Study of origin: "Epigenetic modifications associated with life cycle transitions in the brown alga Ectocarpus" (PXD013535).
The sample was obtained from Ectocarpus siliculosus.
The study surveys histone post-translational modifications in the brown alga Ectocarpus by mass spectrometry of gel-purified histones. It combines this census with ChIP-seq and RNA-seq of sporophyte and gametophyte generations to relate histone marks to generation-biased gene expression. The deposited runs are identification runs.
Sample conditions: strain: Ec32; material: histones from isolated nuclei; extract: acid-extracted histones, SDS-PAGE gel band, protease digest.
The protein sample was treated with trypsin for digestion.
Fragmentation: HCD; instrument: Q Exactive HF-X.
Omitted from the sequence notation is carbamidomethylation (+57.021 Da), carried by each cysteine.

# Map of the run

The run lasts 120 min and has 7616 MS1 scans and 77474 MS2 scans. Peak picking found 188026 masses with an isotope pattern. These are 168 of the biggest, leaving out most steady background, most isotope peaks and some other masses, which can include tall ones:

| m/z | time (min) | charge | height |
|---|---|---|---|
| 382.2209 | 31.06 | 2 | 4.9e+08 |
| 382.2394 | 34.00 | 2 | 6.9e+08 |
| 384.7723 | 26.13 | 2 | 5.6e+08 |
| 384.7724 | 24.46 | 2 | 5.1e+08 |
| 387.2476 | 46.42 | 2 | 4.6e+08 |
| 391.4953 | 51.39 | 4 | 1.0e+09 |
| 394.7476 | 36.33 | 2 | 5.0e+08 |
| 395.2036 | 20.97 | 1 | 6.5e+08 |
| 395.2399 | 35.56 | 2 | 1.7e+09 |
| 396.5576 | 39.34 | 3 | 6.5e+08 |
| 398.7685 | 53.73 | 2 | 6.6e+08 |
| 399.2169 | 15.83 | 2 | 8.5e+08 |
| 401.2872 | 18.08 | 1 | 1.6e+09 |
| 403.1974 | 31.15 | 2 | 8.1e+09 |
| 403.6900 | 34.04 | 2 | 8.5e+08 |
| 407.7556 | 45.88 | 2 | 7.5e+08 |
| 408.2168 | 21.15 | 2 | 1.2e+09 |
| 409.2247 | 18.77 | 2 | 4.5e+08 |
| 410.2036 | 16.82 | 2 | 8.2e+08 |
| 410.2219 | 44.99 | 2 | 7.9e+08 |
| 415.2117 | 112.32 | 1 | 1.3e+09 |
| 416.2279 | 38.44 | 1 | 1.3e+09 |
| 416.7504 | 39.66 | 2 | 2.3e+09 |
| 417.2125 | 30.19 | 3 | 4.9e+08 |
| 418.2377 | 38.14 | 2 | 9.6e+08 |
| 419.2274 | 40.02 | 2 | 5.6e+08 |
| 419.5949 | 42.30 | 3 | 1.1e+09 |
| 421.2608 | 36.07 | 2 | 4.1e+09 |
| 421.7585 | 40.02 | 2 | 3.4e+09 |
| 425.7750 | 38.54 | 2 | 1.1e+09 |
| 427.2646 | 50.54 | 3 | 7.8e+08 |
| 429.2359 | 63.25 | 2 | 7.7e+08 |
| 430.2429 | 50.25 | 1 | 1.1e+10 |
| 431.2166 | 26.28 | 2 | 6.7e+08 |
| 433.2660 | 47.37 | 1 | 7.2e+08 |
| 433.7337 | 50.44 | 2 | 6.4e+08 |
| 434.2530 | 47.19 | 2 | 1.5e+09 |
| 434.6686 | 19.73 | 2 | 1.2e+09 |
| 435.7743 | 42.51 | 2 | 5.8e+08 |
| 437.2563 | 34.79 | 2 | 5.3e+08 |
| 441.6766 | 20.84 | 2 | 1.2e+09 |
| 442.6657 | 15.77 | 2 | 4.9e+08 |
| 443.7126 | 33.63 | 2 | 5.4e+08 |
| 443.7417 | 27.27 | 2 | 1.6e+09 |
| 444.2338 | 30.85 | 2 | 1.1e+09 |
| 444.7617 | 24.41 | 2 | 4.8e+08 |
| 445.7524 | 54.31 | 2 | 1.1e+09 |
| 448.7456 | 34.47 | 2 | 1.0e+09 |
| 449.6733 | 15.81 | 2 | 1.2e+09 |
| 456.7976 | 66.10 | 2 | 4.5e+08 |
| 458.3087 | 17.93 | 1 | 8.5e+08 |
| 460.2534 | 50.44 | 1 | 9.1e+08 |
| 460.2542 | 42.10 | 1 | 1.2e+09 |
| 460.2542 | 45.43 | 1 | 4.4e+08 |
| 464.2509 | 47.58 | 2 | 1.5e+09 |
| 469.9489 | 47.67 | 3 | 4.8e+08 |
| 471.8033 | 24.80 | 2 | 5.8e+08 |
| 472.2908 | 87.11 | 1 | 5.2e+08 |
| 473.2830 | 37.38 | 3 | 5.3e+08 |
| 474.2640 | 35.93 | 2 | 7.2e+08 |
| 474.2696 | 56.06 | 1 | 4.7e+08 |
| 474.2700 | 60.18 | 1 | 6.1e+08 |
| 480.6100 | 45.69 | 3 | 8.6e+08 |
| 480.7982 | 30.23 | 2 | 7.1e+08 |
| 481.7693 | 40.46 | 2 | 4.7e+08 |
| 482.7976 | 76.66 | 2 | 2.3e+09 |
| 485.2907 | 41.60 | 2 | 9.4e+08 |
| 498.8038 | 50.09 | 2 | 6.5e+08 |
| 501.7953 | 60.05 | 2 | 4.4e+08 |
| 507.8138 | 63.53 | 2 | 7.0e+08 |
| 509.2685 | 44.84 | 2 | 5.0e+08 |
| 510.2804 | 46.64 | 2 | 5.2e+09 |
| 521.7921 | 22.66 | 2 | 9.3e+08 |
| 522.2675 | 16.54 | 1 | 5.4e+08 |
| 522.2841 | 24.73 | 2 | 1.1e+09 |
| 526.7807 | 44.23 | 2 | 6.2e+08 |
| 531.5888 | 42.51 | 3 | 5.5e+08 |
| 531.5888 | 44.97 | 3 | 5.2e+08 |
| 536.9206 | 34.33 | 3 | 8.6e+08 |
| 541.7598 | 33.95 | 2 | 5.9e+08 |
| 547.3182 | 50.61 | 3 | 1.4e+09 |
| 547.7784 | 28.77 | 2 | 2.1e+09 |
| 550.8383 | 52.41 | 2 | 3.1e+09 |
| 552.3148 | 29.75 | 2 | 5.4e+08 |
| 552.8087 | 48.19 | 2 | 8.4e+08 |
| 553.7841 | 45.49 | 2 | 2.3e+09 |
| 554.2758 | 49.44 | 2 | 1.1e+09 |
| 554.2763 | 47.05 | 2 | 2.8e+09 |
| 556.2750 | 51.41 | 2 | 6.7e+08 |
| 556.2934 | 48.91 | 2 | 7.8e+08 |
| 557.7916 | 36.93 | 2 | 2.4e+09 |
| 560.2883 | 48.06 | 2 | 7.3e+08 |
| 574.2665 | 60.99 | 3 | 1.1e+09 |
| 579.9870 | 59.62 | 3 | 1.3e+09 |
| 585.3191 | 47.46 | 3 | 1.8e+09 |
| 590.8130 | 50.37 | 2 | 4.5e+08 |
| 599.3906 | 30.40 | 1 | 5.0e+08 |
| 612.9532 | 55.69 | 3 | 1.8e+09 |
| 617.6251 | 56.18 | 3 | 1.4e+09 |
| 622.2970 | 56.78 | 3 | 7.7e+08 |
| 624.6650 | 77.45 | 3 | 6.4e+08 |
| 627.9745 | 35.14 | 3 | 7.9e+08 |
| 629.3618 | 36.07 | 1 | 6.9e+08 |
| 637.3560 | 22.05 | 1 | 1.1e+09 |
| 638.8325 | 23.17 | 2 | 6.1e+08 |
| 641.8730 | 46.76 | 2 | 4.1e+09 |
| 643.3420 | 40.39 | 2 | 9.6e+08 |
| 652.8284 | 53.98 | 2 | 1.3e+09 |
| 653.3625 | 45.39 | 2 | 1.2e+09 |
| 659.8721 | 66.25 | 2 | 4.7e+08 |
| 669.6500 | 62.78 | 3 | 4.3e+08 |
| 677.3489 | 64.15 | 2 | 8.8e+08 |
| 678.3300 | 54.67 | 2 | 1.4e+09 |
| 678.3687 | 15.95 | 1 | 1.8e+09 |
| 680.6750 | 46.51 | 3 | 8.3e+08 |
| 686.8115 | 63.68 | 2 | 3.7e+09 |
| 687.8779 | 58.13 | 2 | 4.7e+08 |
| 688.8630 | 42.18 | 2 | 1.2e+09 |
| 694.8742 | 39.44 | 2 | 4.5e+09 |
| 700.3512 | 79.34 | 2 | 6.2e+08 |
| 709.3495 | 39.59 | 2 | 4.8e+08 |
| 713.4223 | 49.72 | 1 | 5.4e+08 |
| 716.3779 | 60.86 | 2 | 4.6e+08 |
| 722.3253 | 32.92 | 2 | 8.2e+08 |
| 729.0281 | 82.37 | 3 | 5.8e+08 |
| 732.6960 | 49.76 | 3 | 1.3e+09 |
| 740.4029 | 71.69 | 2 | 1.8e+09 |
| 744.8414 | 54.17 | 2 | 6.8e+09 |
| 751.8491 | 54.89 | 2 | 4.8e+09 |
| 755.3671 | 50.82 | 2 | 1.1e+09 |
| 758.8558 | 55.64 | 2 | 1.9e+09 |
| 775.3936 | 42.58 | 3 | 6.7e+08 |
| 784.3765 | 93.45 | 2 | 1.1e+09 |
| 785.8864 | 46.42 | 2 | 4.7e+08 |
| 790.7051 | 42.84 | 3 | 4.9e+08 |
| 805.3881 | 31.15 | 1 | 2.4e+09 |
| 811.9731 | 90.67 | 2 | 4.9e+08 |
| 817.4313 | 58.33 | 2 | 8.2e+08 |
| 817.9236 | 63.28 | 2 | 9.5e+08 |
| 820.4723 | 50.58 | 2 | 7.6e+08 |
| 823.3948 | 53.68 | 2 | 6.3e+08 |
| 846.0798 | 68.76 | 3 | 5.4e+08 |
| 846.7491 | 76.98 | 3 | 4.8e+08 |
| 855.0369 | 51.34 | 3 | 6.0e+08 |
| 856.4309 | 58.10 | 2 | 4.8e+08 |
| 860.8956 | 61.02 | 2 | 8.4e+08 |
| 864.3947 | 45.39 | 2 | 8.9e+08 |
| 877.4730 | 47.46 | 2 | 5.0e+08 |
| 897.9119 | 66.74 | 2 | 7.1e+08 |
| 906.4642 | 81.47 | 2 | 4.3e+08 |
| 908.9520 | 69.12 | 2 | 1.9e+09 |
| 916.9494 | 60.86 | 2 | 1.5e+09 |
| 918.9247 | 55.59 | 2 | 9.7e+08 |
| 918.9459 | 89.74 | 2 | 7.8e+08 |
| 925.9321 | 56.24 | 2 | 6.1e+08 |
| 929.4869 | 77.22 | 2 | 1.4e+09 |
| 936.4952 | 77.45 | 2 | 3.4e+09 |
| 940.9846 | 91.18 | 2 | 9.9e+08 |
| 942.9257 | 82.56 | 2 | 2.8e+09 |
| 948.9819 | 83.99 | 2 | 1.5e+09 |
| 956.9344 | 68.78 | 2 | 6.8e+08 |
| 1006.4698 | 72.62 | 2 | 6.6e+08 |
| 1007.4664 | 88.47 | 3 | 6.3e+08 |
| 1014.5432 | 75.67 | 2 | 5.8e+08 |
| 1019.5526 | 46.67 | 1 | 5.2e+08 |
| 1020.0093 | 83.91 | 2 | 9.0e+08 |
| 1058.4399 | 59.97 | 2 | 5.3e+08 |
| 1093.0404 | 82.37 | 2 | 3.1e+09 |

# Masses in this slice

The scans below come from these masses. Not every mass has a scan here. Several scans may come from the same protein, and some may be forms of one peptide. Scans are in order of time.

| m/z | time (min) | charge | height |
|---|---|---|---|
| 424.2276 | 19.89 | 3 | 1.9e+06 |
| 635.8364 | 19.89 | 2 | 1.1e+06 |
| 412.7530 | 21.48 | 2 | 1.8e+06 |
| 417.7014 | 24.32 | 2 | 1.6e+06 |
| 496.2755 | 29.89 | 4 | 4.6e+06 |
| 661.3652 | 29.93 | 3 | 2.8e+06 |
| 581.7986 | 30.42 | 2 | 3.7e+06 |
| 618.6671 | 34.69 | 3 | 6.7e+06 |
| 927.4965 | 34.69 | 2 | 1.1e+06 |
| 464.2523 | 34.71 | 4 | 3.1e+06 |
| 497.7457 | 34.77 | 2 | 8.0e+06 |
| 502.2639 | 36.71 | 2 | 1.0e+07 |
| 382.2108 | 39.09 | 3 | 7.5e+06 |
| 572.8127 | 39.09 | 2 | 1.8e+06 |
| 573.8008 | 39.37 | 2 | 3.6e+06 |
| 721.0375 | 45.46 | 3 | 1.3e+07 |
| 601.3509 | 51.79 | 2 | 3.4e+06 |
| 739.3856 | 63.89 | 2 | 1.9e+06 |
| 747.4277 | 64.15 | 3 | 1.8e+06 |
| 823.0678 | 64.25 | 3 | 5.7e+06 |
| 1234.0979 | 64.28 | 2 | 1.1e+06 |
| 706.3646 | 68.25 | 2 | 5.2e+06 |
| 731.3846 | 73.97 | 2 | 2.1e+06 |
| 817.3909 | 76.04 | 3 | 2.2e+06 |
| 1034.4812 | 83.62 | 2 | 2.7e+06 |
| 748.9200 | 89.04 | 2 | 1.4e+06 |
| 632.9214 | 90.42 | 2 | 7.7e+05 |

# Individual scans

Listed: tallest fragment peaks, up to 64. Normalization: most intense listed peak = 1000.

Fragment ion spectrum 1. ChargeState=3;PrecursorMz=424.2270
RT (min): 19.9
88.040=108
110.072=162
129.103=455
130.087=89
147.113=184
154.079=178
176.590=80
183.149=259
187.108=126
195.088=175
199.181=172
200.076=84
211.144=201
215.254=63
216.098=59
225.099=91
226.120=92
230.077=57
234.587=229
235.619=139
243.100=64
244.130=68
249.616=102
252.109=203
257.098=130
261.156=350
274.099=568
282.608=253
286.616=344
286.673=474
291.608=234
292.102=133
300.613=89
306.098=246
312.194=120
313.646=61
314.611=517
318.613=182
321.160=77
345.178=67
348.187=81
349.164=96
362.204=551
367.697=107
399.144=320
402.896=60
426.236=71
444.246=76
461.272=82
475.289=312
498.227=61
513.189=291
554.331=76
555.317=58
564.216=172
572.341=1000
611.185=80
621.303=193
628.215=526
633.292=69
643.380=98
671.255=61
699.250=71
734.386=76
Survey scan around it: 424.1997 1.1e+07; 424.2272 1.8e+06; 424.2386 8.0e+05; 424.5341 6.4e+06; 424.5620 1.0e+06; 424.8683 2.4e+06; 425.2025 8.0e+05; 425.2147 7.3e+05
Peak labels: y1 (147.113), y3 (261.156), y4 (348.187), y5 (461.272), b4 (498.227), b4++ (249.616), b6++ (313.646), b7++ (349.164), y1-H2O (129.103), y1-NH3 (130.087), y2-NH3 (187.108), y3-NH3 (244.130), y5-NH3 (444.246), parent-CH4SO+++ (402.896), immonium H (110.072)
Plausible peptides:
  RM[Oxidation]GHAGAIISGGK 0.90
Source protein: Succinate--CoA ligase [ADP-forming] subunit alpha, mitochondrial (SUCA, D7FJ40)
Probably co-isolated: HGGM[Oxidation]NDAPLTNK (3+), giving b2 (195.088), b3 (252.109), y3 (362.204), b4 (399.144), y4 (475.289), b5 (513.189), y5 (572.341), b6 (628.215), y6 (643.380), b7 (699.250)

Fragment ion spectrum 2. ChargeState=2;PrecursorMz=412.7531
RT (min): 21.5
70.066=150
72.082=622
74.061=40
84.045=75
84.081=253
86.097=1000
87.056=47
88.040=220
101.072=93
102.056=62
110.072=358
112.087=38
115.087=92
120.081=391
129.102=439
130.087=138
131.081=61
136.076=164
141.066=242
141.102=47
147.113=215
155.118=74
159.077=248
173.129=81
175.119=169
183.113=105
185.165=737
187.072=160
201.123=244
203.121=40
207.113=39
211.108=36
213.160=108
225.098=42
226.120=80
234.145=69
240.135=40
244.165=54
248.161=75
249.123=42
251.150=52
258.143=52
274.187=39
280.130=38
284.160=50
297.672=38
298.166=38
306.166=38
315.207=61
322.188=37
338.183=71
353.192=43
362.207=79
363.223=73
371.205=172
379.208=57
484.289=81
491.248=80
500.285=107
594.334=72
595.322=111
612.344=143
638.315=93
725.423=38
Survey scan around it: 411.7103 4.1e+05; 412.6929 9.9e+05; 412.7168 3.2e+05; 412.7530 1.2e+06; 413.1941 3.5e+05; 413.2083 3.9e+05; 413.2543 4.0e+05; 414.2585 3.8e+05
Peak labels: y1 (147.113), y2 (234.145), y3 (371.205), y4 (484.289), y5 (612.344), y6++ (363.223), b2 (213.160), y1-H2O (129.102), y1-NH3 (130.087), y3-H2O (353.192), y5-H2O (594.334), y5-NH3 (595.322), y5-H2O++ (297.672), y5-NH3++ (298.166), a2 (185.165), internal HS (225.098), internal LH (251.150), internal LHS (338.183), internal QLH (379.208), immonium V (72.082), immonium Q-NH3 (84.045), immonium K-NH3 (84.081), immonium L/I (86.097), immonium Q (101.072), immonium H (110.072)
Plausible peptides:
  VIQLHSK 0.99
Source protein: 4-hydroxy-tetrahydrodipicolinate synthase (Esi_0312_0024, D7FWT1)

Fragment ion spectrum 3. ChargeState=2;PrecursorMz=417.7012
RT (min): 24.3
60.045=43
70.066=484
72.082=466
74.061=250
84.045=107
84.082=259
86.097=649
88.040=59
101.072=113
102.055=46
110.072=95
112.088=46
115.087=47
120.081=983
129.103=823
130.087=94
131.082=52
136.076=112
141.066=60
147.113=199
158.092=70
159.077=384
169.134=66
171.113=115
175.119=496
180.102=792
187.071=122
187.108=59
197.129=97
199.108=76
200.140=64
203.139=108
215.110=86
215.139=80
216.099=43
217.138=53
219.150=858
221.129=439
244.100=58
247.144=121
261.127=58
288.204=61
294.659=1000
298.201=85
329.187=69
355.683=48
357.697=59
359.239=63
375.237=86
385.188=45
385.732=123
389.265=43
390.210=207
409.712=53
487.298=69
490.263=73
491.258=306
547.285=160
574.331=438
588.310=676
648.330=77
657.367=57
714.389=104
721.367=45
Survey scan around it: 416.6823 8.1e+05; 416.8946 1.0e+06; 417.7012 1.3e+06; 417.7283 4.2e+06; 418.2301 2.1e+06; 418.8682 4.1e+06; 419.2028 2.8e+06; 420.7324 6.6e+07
Peak labels: y1 (175.119), y3 (375.237), y4 (490.263), y5 (547.285), y6 (648.330), b2 (187.071), y1-NH3 (158.092), a1 (88.040), a2 (159.077), immonium S (60.045), immonium T (74.061), immonium L/I (86.097), immonium R-NH3 (112.088)
Plausible peptides:
  DATGDLSR 0.98
Source protein: 4-hydroxy-tetrahydrodipicolinate synthase (Esi_0312_0024, D7FWT1)

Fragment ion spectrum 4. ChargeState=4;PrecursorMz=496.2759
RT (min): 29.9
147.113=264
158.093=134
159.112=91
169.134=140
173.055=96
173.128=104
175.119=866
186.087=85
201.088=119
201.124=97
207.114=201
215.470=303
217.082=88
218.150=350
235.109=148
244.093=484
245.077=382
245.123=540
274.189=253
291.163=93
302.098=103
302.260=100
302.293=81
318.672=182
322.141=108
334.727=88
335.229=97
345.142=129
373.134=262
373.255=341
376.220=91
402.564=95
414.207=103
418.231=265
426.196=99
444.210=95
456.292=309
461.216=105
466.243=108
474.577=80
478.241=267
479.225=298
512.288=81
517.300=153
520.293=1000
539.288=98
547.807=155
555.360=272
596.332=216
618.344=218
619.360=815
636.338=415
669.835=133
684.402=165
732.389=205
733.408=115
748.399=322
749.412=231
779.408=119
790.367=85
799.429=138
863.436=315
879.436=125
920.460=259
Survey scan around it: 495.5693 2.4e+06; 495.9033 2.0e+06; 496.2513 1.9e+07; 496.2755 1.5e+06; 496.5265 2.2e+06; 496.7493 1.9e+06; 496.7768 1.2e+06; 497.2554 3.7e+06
Peak labels: y1 (147.113), y2 (218.150), y4 (418.231), y5 (517.300), y6 (618.344), y7 (732.389), b14++ (733.408), y2-NH3 (201.124)
Plausible peptides:
  KGGQTHLGKPVFNTVAEAK 0.90
Source protein: Succinate--CoA ligase [ADP-forming] subunit alpha, mitochondrial (SUCA, D7FJ40)
Probably co-isolated: AGDEVM[Oxidation]VVR (2+), giving y1 (175.119), b3 (244.093), y2 (274.189), b4 (373.134), y3 (373.255), y4 (520.293), y5 (619.360), y6 (748.399), y7 (863.436)

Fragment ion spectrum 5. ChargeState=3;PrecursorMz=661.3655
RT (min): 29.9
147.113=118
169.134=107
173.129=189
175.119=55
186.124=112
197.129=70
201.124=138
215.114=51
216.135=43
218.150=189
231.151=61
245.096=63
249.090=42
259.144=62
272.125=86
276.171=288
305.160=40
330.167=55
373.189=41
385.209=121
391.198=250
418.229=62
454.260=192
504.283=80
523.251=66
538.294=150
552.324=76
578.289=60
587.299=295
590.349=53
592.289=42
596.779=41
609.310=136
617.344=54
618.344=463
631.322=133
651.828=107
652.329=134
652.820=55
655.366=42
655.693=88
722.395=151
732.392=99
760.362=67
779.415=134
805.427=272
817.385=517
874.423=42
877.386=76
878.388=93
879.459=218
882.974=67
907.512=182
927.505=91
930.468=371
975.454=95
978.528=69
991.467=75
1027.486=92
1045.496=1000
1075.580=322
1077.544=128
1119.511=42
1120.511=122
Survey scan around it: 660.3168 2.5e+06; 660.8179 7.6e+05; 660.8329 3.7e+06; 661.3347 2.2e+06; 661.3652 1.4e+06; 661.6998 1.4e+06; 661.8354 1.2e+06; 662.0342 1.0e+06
The same neutral mass as scan 4, at another charge and at about the same time. Recurring here: scan 4's y1, y2, y4, y6 and y7.
Peak labels: y1 (147.113), y2 (218.150), y4 (418.229), y6 (618.344), y7 (732.392), y8 (879.459), y9 (978.528), y10 (1075.580), y10++ (538.294), y18++ (927.505), b2 (186.124), b6 (609.310), b6++ (305.160), b7 (722.395), b8 (779.415), b9 (907.512), b9++ (454.260), b11++ (552.324), b17++ (882.974), y2-NH3 (201.124), y3-NH3 (330.167), b6-NH3 (592.289), b12-NH3++ (617.344), parent-H2O+++ (655.366), parent-NH3+++ (655.693), internal AEA (272.125)
Plausible peptides:
  KGGQTHLGKPVFNTVAEAK 0.99
Source protein: Succinate--CoA ligase [ADP-forming] subunit alpha, mitochondrial (SUCA, D7FJ40)

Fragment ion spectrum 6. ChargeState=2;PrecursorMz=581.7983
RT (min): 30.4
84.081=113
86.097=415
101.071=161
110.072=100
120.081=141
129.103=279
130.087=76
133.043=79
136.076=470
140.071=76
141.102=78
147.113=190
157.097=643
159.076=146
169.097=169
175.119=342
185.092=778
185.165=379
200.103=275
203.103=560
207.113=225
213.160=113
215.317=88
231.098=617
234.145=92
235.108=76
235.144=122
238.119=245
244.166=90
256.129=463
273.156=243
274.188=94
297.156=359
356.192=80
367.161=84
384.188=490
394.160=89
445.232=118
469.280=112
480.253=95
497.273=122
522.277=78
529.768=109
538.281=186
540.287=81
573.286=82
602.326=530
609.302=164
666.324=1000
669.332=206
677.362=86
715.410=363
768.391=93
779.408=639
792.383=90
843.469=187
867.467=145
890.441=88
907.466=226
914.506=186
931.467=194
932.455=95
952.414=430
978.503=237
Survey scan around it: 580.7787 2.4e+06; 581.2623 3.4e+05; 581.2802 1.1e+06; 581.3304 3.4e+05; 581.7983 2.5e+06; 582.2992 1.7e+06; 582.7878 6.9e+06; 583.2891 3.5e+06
Peak labels: y1 (175.119), y2 (274.188), y5 (609.302), y6 (666.324), y7 (779.408), y8 (907.466), y9 (978.503), y10++ (538.281), b2 (185.092), b3 (256.129), b4 (384.188), b5 (497.273), y6-CH4SO (602.326), y7-CH4SO (715.410), y8-CH4SO (843.469), y8-NH3 (890.441), y8-H2O++ (445.232), y9-CH4SO (914.506), y10-NH3++ (529.768), b3-H2O (238.119), b4-NH3 (367.161), a2 (157.097), a4 (356.192), a5 (469.280), parent-NH3++ (573.286), internal PA-CO (141.102), internal PA (169.097), internal AQ (200.103), internal PAQ (297.156), immonium L/I (86.097), immonium Q (101.071)
Plausible peptides:
  SPAQLGSTM[Oxidation]VR 0.99
Source protein: Succinate--CoA ligase [ADP-forming] subunit alpha, mitochondrial (SUCA, D7FJ40)

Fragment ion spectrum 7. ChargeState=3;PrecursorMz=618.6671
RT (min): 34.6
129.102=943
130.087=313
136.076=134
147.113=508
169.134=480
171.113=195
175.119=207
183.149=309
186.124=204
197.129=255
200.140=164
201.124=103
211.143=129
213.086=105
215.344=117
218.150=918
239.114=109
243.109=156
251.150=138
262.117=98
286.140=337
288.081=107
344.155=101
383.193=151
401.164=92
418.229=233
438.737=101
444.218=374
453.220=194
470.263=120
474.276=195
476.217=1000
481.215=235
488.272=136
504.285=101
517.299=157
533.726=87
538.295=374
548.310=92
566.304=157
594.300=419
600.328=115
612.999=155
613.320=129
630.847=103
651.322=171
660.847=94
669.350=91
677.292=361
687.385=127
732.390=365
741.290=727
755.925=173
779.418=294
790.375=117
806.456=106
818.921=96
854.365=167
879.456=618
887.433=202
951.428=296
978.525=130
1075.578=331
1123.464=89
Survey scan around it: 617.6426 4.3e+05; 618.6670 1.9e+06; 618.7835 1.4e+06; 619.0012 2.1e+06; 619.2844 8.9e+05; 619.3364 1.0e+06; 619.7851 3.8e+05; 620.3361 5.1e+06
Compared with scan 4, this peptide measures about 128.10 Da lighter. Shared peaks include that scan's y1, y2, y4, y5 and y7. Shifted by that mass, divided by the ion's charge: scan 4's b14++ to 669.350 (b13++ here).
Peak labels: y1 (147.113), y2 (218.150), y4 (418.229), y5 (517.299), y7 (732.390), y8 (879.456), y9 (978.525), y10 (1075.578), y10++ (538.295), y12++ (630.847), y14++ (755.925), b3 (243.109), b4 (344.155), b5 (481.215), b6 (594.300), b7 (651.322), b8 (779.418), b9++ (438.737), b10++ (488.272), b13++ (669.350), b16++ (818.921), y1-H2O (129.102), y1-NH3 (130.087), y2-H2O (200.140), y2-NH3 (201.124), a5 (453.220), a6 (566.304), parent-NH3+++ (612.999), internal PV-CO (169.134), internal GK (186.124), internal PV (197.129), internal TH (239.114), internal HL (251.150), internal FN (262.117)
Plausible peptides:
  GGQTHLGKPVFNTVAEAK 0.99
Source protein: Succinate--CoA ligase [ADP-forming] subunit alpha, mitochondrial (SUCA, D7FJ40)
Probably co-isolated: LGDPIGQM[Oxidation]M[Oxidation]DK (2+), giving b2 (171.113), b3 (286.140), b4 (383.193), y6 (741.290), y8 (951.428)

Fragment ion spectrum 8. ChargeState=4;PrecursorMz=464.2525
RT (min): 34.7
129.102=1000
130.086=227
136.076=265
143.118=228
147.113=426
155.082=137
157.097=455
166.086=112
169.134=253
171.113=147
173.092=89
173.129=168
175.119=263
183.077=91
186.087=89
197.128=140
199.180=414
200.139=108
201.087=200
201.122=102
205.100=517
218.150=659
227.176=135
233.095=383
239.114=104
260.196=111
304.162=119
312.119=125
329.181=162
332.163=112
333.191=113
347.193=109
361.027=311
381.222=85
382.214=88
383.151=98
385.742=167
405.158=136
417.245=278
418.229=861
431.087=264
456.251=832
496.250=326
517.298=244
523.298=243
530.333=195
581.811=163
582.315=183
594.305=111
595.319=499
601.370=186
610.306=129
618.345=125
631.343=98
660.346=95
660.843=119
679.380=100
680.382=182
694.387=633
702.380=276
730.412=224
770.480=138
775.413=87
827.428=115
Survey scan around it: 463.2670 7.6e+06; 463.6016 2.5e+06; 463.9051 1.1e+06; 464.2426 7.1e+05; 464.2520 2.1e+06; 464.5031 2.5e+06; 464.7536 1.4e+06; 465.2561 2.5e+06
The same neutral mass as scan 7, in a different charge state and at about the same time. Recurring here: scan 7's b6, y1, y2, y4 and y5.
Peak labels: y1 (147.113), y2 (218.150), y3 (347.193), y4 (418.229), y5 (517.298), y6 (618.345), b6 (594.305), y1-H2O (129.102), y1-NH3 (130.086), y2-H2O (200.139), y2-NH3 (201.122), y3-H2O (329.181), b13-H2O++ (660.346), b13-NH3++ (660.843)
Plausible peptides:
  GGQTHLGKPVFNTVAEAK 0.90
Source protein: Succinate--CoA ligase [ADP-forming] subunit alpha, mitochondrial (SUCA, D7FJ40)

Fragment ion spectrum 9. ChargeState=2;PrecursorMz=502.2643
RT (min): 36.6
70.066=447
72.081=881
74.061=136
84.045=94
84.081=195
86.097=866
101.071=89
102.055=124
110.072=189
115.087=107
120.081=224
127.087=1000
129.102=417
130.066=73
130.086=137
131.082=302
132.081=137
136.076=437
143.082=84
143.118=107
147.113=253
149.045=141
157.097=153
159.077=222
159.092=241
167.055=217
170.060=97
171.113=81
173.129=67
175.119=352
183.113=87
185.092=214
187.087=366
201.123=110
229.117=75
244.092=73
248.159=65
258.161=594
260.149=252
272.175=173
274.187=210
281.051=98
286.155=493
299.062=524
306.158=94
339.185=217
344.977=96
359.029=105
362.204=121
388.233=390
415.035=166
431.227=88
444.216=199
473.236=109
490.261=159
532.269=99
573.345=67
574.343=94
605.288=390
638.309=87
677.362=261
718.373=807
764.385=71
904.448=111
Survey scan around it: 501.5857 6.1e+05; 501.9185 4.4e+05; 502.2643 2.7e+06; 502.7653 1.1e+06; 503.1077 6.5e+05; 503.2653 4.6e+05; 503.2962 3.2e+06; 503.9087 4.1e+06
Peak labels: y1 (147.113), y2 (248.159), y3 (362.204), y4 (490.261), y5 (605.288), y6 (718.373), y7 (904.448), b2 (286.155), y1-H2O (129.102), y1-NH3 (130.086), y4-NH3 (473.236), y7-NH3++ (444.216), a2 (258.161), immonium V (72.081), immonium T (74.061), immonium Q-NH3 (84.045), immonium K-NH3 (84.081), immonium L/I (86.097), immonium Q (101.071), immonium W (159.092)
Plausible peptides:
  VWIDQNTK 0.99
Source protein: Succinate--CoA ligase [ADP-forming] subunit alpha, mitochondrial (SUCA, D7FJ40)

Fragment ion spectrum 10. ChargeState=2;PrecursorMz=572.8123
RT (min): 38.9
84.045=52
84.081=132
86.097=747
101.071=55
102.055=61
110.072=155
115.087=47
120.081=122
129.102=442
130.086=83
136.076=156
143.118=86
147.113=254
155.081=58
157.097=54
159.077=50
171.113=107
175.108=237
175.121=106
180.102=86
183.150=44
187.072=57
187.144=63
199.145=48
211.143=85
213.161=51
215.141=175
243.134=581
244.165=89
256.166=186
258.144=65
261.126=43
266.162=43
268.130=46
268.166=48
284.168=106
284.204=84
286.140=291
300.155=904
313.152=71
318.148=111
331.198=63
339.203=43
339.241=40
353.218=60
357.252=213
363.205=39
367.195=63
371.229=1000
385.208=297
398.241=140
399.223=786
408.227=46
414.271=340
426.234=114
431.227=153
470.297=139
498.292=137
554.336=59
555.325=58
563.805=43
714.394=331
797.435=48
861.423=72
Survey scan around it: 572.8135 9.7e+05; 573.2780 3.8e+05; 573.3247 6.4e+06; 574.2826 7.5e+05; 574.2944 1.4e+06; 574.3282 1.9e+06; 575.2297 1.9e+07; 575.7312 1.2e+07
Peak labels: y1 (147.113), y2 (284.168), y6 (714.394), y7 (861.423), b2 (171.113), b4 (431.227), y1-H2O (129.102), y1-NH3 (130.086), y2-H2O (266.162), a2 (143.118), parent-H2O++ (563.805), internal GIM[Oxidation] (318.148), immonium K-NH3 (84.081), immonium L/I (86.097), immonium H (110.072), immonium Y (136.076)
Plausible peptides:
  IGIM[Oxidation]PGYIHK 0.99
Source protein: Succinate--CoA ligase [ADP-forming] subunit alpha, mitochondrial (SUCA, D7FJ40)

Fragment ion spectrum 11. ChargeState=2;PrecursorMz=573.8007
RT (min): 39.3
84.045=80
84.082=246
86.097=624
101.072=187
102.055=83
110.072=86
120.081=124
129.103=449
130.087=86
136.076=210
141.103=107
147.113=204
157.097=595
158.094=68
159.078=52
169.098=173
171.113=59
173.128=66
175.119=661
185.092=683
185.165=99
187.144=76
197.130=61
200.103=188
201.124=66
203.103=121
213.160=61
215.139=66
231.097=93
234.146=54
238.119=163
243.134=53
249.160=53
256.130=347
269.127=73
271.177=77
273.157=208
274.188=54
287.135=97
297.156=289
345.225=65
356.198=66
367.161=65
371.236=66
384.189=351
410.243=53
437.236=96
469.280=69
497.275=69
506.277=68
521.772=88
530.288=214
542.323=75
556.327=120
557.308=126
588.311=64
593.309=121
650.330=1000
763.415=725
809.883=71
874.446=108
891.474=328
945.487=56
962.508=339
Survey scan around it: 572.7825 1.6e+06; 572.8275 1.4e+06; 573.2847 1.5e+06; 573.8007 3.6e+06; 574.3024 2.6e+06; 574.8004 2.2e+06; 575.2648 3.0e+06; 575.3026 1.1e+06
Compared with scan 6, this peptide measures about 16.00 Da lighter. The peaks in common include scan 6's b2, b3, b4, b5, y1 and y2. Shifted by that mass: that scan's y5 to 593.309, y6 to 650.330, y7 to 763.415, y8 to 891.474, y9 to 962.508.
Peak labels: y1 (175.119), y2 (274.188), y4 (506.277), y5 (593.309), y5++ (297.156), y6 (650.330), y7 (763.415), y8 (891.474), y9 (962.508), y10++ (530.288), b2 (185.092), b3 (256.130), b4 (384.189), b5 (497.275), y1-NH3 (158.094), y8-NH3 (874.446), y8-H2O++ (437.236), y9-NH3 (945.487), y10-NH3++ (521.772), b3-H2O (238.119), b4-NH3 (367.161), a2 (157.097), a5 (469.280), internal PA-CO (141.103), internal PA (169.098), internal LG (171.113), internal AQ (200.103), internal PAQL (410.243), immonium Q-NH3 (84.045), immonium L/I (86.097), immonium Q (101.072)
Plausible peptides:
  SPAQLGSTMVR 0.99
Source protein: Succinate--CoA ligase [ADP-forming] subunit alpha, mitochondrial (SUCA, D7FJ40)

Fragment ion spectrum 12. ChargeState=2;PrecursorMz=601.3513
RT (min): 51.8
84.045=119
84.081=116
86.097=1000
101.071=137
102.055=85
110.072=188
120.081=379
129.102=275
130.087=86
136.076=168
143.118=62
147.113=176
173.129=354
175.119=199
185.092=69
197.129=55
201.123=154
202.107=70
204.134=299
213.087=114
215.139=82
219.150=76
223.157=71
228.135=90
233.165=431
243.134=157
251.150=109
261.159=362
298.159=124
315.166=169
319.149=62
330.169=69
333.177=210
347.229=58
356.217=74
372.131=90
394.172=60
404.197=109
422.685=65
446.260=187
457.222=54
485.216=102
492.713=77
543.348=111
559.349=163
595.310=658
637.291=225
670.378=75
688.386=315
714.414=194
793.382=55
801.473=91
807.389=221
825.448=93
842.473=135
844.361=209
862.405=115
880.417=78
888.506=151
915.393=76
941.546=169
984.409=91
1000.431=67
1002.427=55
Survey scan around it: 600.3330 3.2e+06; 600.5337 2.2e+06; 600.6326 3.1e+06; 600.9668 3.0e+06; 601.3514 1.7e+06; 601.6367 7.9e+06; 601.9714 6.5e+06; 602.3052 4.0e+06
Peak labels: y1 (147.113), y3 (347.229), y5 (543.348), y7 (714.414), y8 (842.473), y9 (941.546), b2 (261.159), y1-H2O (129.102), y1-NH3 (130.087), y8-NH3 (825.448), a2 (233.165), immonium Q-NH3 (84.045), immonium K-NH3 (84.081), immonium L/I (86.097), immonium Q (101.071), immonium F (120.081)
Plausible peptides:
  LFVQGNPVTVK 0.99
Source protein: 4-hydroxy-tetrahydrodipicolinate synthase (Esi_0312_0024, D7FWT1)
Probably co-isolated: HIEEQVGSIPDPWHR (3+), giving y1 (175.119), b2 (251.150), y4 (595.310), b5 (637.291), b7 (793.382), y6 (807.389), b8 (880.417)

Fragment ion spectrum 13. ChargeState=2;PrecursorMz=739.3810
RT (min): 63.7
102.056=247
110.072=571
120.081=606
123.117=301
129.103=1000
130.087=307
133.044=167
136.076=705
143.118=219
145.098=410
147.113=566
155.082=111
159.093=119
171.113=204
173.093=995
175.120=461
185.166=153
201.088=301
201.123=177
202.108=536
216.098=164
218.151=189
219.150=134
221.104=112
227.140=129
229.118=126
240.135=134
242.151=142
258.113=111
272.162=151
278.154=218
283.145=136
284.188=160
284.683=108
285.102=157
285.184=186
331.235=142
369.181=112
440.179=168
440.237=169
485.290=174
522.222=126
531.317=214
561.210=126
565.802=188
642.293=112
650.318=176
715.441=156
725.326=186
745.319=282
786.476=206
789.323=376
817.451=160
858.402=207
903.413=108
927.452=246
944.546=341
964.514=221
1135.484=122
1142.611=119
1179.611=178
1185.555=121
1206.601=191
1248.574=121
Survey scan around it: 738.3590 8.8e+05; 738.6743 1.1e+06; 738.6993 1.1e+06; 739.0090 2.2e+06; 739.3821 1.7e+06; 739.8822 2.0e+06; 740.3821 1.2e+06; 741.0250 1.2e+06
Peak labels: y1 (147.113), y2 (218.151), y3 (331.235), y5 (531.317), y7 (715.441), y8 (786.476), y10 (944.546), y12 (1206.601), b2 (173.093), b3 (272.162), y1-H2O (129.103), y1-NH3 (130.087), y2-NH3 (201.123), y12-CH4SO (1142.611), b2-H2O (155.082), b4-H2O (369.181), b8-H2O (745.319), a2 (145.098), immonium E (102.056)
Plausible peptides:
  TAVDM[Oxidation]GTAAIAELAK 0.99
Source protein: 4-hydroxy-tetrahydrodipicolinate synthase (Esi_0312_0024, D7FWT1)

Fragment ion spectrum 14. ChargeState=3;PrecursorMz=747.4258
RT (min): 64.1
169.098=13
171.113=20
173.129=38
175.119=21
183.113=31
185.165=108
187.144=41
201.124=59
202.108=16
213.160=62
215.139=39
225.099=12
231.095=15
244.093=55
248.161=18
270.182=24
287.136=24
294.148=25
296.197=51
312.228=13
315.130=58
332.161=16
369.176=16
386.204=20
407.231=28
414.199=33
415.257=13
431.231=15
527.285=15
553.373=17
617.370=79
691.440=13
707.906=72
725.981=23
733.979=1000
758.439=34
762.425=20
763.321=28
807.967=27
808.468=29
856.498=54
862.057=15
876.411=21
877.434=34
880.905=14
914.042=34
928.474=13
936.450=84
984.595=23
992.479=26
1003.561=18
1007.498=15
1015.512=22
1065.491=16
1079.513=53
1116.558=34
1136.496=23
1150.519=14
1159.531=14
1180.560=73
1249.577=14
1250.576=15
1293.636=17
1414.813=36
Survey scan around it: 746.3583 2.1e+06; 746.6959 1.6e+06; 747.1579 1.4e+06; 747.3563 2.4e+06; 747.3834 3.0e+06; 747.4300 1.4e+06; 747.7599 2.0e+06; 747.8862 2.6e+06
Peak labels: y8 (856.498), y9 (984.595), y13 (1414.813), y13++ (707.906), y14++ (758.439), y15++ (807.967), y17++ (914.042), b3 (244.093), b4 (315.130), b5 (414.199), b6 (527.285), b9-H2O (808.468), a4 (287.136), a5 (386.204)
Plausible peptides:
  GADAVLVVTPAYVKPSQQGLVK 0.90
Source protein: 4-hydroxy-tetrahydrodipicolinate synthase (Esi_0312_0024, D7FWT1)
Probably co-isolated: VTITSDEMPILM[Oxidation]K (2+), giving b2 (201.124), y2 (294.148), y3 (407.231), b4 (415.257), y5 (617.370), y8 (992.479), y9 (1079.513), y10 (1180.560)

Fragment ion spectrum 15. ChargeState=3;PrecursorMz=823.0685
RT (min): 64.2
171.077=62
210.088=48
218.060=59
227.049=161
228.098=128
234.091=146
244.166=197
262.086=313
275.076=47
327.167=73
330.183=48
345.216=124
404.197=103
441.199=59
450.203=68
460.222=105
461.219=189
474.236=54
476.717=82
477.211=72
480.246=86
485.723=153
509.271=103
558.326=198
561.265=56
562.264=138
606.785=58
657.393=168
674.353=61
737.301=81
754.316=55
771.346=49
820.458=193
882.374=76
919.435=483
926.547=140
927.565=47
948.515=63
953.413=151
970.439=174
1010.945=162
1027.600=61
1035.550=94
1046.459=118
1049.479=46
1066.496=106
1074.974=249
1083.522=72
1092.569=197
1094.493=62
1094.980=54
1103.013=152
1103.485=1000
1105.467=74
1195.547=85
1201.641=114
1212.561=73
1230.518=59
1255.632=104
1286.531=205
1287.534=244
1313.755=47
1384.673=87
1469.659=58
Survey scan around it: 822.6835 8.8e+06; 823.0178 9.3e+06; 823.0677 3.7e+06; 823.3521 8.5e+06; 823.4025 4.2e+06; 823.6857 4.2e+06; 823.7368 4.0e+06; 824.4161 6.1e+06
Peak labels: y2 (244.166), y3 (345.216), y6 (558.326), y7 (657.393), y8 (820.458), y9 (948.515), y10 (1035.550), y11 (1092.569), y12 (1255.632), y13 (1384.673), b7 (771.346), b8++ (450.203), b9 (970.439), b9++ (485.723), b10 (1083.522), b11 (1212.561), b11++ (606.785), y10-H2O++ (509.271), b7-NH3 (754.316), b8-NH3 (882.374), b8-H2O++ (441.199), b9-NH3 (953.413), b9-H2O++ (476.717), b9-NH3++ (477.211), b10-NH3 (1066.496), b11-NH3 (1195.547)
Plausible peptides:
  QGTFHAEQAIEYGSQYVGGVTPK 0.99
Source protein: Succinate--CoA ligase [ADP-forming] subunit alpha, mitochondrial (SUCA, D7FJ40)

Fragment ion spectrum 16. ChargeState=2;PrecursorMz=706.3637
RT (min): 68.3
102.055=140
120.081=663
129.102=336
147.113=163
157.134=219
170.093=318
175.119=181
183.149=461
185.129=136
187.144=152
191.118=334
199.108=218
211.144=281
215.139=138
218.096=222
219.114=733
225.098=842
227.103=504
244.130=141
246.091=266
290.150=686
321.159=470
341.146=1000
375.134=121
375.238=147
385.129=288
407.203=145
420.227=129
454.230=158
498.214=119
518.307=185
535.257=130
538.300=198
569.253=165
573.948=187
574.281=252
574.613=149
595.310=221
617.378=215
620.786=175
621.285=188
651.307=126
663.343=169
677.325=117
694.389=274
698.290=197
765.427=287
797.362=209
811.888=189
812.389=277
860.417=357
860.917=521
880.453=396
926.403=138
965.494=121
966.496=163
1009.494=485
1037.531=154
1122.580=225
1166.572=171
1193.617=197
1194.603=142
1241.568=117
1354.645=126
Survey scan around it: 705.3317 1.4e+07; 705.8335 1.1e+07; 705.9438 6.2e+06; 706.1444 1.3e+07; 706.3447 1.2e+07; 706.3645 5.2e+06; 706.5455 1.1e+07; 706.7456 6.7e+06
Peak labels: y1 (175.119), y3 (375.238), y4 (538.300), y6 (694.389), y7 (765.427), y8 (880.453), y9 (1009.494), y10 (1122.580), y11 (1193.617), b2 (219.114), b3 (290.150), a2 (191.118), immonium E (102.055), immonium F (120.081)
Plausible peptides:
  FAALEDAGVYISR 0.99
Source protein: Succinate--CoA ligase [ADP-forming] subunit alpha, mitochondrial (SUCA, D7FJ40)

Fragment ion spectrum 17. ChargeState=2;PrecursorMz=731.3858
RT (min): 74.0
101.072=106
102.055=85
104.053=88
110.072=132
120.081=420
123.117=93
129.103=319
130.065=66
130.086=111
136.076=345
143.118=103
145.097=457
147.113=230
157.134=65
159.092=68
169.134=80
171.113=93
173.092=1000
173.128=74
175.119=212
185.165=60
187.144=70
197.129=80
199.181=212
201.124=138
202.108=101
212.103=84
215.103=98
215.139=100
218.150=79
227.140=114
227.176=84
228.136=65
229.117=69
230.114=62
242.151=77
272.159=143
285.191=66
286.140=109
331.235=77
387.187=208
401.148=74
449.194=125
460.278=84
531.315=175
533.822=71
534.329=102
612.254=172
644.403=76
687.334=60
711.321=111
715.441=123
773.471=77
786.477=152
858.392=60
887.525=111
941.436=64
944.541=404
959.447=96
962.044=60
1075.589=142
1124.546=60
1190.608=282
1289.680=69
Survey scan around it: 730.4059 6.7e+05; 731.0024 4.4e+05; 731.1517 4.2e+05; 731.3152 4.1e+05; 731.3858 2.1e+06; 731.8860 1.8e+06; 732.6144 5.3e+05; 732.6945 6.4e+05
Compared with scan 13, the neutral mass is about 15.99 Da lighter. Recurring here: scan 13's b3, y1, y2, y3, y5, y7, y8 and y10. Shifted by that mass: scan 13's y12 to 1190.608.
Peak labels: y1 (147.113), y2 (218.150), y3 (331.235), y4 (460.278), y5 (531.315), y6 (644.403), y7 (715.441), y8 (786.477), y9 (887.525), y10 (944.541), y11 (1075.589), y12 (1190.608), y13 (1289.680), b2 (173.092), b3 (272.159), b4 (387.187), y1-H2O (129.103), y1-NH3 (130.086), y2-NH3 (201.124), a2 (145.097), internal AV-CO (143.118), internal AV (171.113), internal GTA-H2O (212.103), internal VD (215.103), internal GTA (230.114), internal AVD (286.140), immonium E (102.055), immonium M (104.053)
Plausible peptides:
  TAVDMGTAAIAELAK 0.99
Source protein: 4-hydroxy-tetrahydrodipicolinate synthase (Esi_0312_0024, D7FWT1)

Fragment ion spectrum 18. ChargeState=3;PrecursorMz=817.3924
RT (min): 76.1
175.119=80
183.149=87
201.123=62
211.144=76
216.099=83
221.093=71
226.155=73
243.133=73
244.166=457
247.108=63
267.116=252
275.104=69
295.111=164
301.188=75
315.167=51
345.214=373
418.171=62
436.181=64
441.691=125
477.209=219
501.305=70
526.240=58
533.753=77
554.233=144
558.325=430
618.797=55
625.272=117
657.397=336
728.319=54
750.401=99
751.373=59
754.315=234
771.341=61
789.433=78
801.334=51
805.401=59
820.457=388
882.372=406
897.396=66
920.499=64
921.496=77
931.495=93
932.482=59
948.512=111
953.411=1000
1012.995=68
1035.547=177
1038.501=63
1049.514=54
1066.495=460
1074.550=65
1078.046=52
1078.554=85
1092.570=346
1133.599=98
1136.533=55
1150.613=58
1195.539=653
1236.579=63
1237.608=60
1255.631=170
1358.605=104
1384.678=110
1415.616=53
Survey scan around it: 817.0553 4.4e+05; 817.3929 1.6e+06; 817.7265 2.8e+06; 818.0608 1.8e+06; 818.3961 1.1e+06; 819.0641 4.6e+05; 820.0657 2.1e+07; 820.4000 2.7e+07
Against scan 15, the neutral mass is about 17.03 Da lighter. Recurring here: scan 15's y6, y7, y8, y9, y10, y11, y12 and y13. Moved by the same mass, divided by the ion's charge: scan 15's b7 to 754.315, b8++ to 441.691, b9 to 953.411, b9++ to 477.209, b10 to 1066.495.
Peak labels: y2 (244.166), y3 (345.214), y5 (501.305), y6 (558.325), y7 (657.397), y8 (820.457), y9 (948.512), y10 (1035.547), y11 (1092.570), y12 (1255.631), y13 (1384.678), b5 (554.233), b6 (625.272), b7 (754.315), b8 (882.372), b8++ (441.691), b9 (953.411), b9++ (477.209), b10 (1066.495), b10++ (533.753), b11 (1195.539), b12 (1358.605), b13 (1415.616), b16++ (897.396), y2-H2O (226.155), y9-NH3 (931.495), y11-H2O (1074.550), a5 (526.240), a10 (1038.501), internal VT (201.123), internal SQ (216.099), internal YG (221.093), internal IE (243.133), internal GGVT (315.167), internal YGSQ (436.181)
Plausible peptides:
  [Gln->pyro-Glu]-QGTFHAEQAIEYGSQYVGGVTPK 0.99
Source protein: Succinate--CoA ligase [ADP-forming] subunit alpha, mitochondrial (SUCA, D7FJ40)

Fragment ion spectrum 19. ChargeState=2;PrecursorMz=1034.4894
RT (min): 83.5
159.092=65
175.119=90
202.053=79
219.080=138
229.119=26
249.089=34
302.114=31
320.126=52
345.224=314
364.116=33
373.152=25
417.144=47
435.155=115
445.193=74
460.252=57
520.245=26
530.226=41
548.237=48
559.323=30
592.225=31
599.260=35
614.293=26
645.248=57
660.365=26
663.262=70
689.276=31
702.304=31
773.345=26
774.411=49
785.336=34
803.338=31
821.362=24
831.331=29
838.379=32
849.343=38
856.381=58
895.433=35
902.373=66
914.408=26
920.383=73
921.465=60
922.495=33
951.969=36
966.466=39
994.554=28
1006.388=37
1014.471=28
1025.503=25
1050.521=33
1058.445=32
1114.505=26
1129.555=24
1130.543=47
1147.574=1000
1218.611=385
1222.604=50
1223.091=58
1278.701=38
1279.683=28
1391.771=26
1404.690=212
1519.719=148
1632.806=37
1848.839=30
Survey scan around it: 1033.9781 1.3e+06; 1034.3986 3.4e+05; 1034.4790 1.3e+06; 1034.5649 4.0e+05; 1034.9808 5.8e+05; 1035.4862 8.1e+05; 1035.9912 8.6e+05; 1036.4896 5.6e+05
Peak labels: no assignments
Plausible peptides: no confident match

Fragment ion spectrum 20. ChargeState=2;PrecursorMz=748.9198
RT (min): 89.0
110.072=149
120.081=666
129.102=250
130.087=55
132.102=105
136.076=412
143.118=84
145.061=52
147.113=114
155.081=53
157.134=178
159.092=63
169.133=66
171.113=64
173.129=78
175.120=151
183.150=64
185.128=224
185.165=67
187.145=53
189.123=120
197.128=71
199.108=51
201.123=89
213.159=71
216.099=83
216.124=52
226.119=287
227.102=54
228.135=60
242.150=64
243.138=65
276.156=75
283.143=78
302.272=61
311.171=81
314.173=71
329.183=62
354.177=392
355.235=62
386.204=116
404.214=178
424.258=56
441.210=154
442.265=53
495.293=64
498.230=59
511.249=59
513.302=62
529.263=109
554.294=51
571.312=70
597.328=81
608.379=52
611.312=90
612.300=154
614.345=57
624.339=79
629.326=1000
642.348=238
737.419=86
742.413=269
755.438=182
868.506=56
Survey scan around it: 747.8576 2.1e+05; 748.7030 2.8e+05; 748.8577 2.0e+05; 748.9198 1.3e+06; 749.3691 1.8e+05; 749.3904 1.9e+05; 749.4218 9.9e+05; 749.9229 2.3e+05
Peak labels: y1 (132.102), y2 (189.123), y3 (276.156), y4 (404.214), y6 (629.326), y7 (742.413), b2 (185.128), b3 (314.173), b6 (529.263), b7 (642.348), b8 (755.438), y2-H2O (171.113), y4-H2O (386.204), y6-H2O (611.312), y6-NH3 (612.300), b6-H2O (511.249), b7-H2O (624.339), b8-H2O (737.419), a2 (157.134), internal SG (145.061), internal QS (216.099), internal PQ (226.119), internal AGL (242.150), internal SAGL (329.183), internal PQQ (354.177), internal AGLL (355.235), internal PQQS (441.210), internal PQQSG (498.230)
Plausible peptides:
  ALESAGLLLPQQSGL 0.99
Source protein: 4-hydroxy-tetrahydrodipicolinate synthase (Esi_0312_0024, D7FWT1)

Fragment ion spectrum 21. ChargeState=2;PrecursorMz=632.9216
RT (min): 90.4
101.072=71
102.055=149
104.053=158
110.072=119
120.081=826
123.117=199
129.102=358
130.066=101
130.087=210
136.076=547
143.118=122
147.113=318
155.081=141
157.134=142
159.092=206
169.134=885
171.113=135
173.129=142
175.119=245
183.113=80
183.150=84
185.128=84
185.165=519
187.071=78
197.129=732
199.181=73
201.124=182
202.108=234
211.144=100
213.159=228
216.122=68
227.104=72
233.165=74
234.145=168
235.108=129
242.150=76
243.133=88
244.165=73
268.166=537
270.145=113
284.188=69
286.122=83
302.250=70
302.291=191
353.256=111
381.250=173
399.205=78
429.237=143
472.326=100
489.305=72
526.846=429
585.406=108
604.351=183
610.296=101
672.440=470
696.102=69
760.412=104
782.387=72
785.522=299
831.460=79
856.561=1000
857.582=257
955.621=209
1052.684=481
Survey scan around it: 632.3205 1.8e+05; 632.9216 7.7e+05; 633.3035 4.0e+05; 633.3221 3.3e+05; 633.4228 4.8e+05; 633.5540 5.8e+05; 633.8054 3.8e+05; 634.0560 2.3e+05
Peak labels: y1 (175.119), y4 (472.326), y5 (585.406), y6 (672.440), y7 (785.522), y8 (856.561), y9 (955.621), y10 (1052.684), y10++ (526.846), b2 (213.159), a2 (185.165), internal PVA (268.166), internal PVAI (381.250)
Plausible peptides:
  IVPVAISLALLR 0.99
Source protein: UMP-CMP kinase (Esi_0189_0070, D7FPH2)

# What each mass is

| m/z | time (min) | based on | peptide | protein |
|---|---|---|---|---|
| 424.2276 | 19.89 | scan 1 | RM[Oxidation]GHAGAIISGGK | SUCA |
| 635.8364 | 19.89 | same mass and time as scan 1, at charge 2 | RM[Oxidation]GHAGAIISGGK | SUCA |
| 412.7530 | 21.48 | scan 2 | VIQLHSK | 4-hydroxy-tetrahydrodipicolinate synthase (D7FWT1) |
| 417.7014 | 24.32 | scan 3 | DATGDLSR | 4-hydroxy-tetrahydrodipicolinate synthase (D7FWT1) |
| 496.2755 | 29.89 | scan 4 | KGGQTHLGKPVFNTVAEAK | SUCA |
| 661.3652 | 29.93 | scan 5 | KGGQTHLGKPVFNTVAEAK | SUCA |
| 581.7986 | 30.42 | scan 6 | SPAQLGSTM[Oxidation]VR | SUCA |
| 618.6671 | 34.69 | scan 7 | GGQTHLGKPVFNTVAEAK | SUCA |
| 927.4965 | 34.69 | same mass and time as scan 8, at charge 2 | GGQTHLGKPVFNTVAEAK | SUCA |
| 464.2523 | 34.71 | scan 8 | GGQTHLGKPVFNTVAEAK | SUCA |
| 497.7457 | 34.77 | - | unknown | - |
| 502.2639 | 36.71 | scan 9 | VWIDQNTK | SUCA |
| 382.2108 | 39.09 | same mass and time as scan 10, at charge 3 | IGIM[Oxidation]PGYIHK | SUCA |
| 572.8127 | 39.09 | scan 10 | IGIM[Oxidation]PGYIHK | SUCA |
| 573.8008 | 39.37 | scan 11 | SPAQLGSTMVR | SUCA |
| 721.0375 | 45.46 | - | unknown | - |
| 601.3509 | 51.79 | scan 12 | LFVQGNPVTVK | 4-hydroxy-tetrahydrodipicolinate synthase (D7FWT1) |
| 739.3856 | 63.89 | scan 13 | TAVDM[Oxidation]GTAAIAELAK | 4-hydroxy-tetrahydrodipicolinate synthase (D7FWT1) |
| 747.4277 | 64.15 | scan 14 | GADAVLVVTPAYVKPSQQGLVK | 4-hydroxy-tetrahydrodipicolinate synthase (D7FWT1) |
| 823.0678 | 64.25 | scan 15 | QGTFHAEQAIEYGSQYVGGVTPK | SUCA |
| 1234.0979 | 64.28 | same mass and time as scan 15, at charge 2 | QGTFHAEQAIEYGSQYVGGVTPK | SUCA |
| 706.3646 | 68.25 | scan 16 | FAALEDAGVYISR | SUCA |
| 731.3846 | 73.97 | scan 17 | TAVDMGTAAIAELAK | 4-hydroxy-tetrahydrodipicolinate synthase (D7FWT1) |
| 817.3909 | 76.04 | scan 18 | [Gln->pyro-Glu]-QGTFHAEQAIEYGSQYVGGVTPK | SUCA |
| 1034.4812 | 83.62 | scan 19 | unknown | - |
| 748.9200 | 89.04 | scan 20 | ALESAGLLLPQQSGL | 4-hydroxy-tetrahydrodipicolinate synthase (D7FWT1) |
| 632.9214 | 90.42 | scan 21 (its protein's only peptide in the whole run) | IVPVAISLALLR | UMP-CMP kinase (D7FPH2) (rests on one peptide) |

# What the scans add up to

- Scans 1, 4, 5, 6, 7, 8, 9, 10, 11, 15, 16 and 18: 8 peptides of Succinate--CoA ligase [ADP-forming] subunit alpha, mitochondrial (SUCA, D7FJ40). These scans cover residues 27-34, 44-85, 160-169, 271-283 and 290-313 of its 322 residues.
- Scans 2, 3, 12, 13, 14, 17 and 20: 6 peptides of 4-hydroxy-tetrahydrodipicolinate synthase (Esi_0312_0024, D7FWT1). These scans cover residues 175-196, 218-232, 241-248, 315-332 and 363-377 of its 377 residues.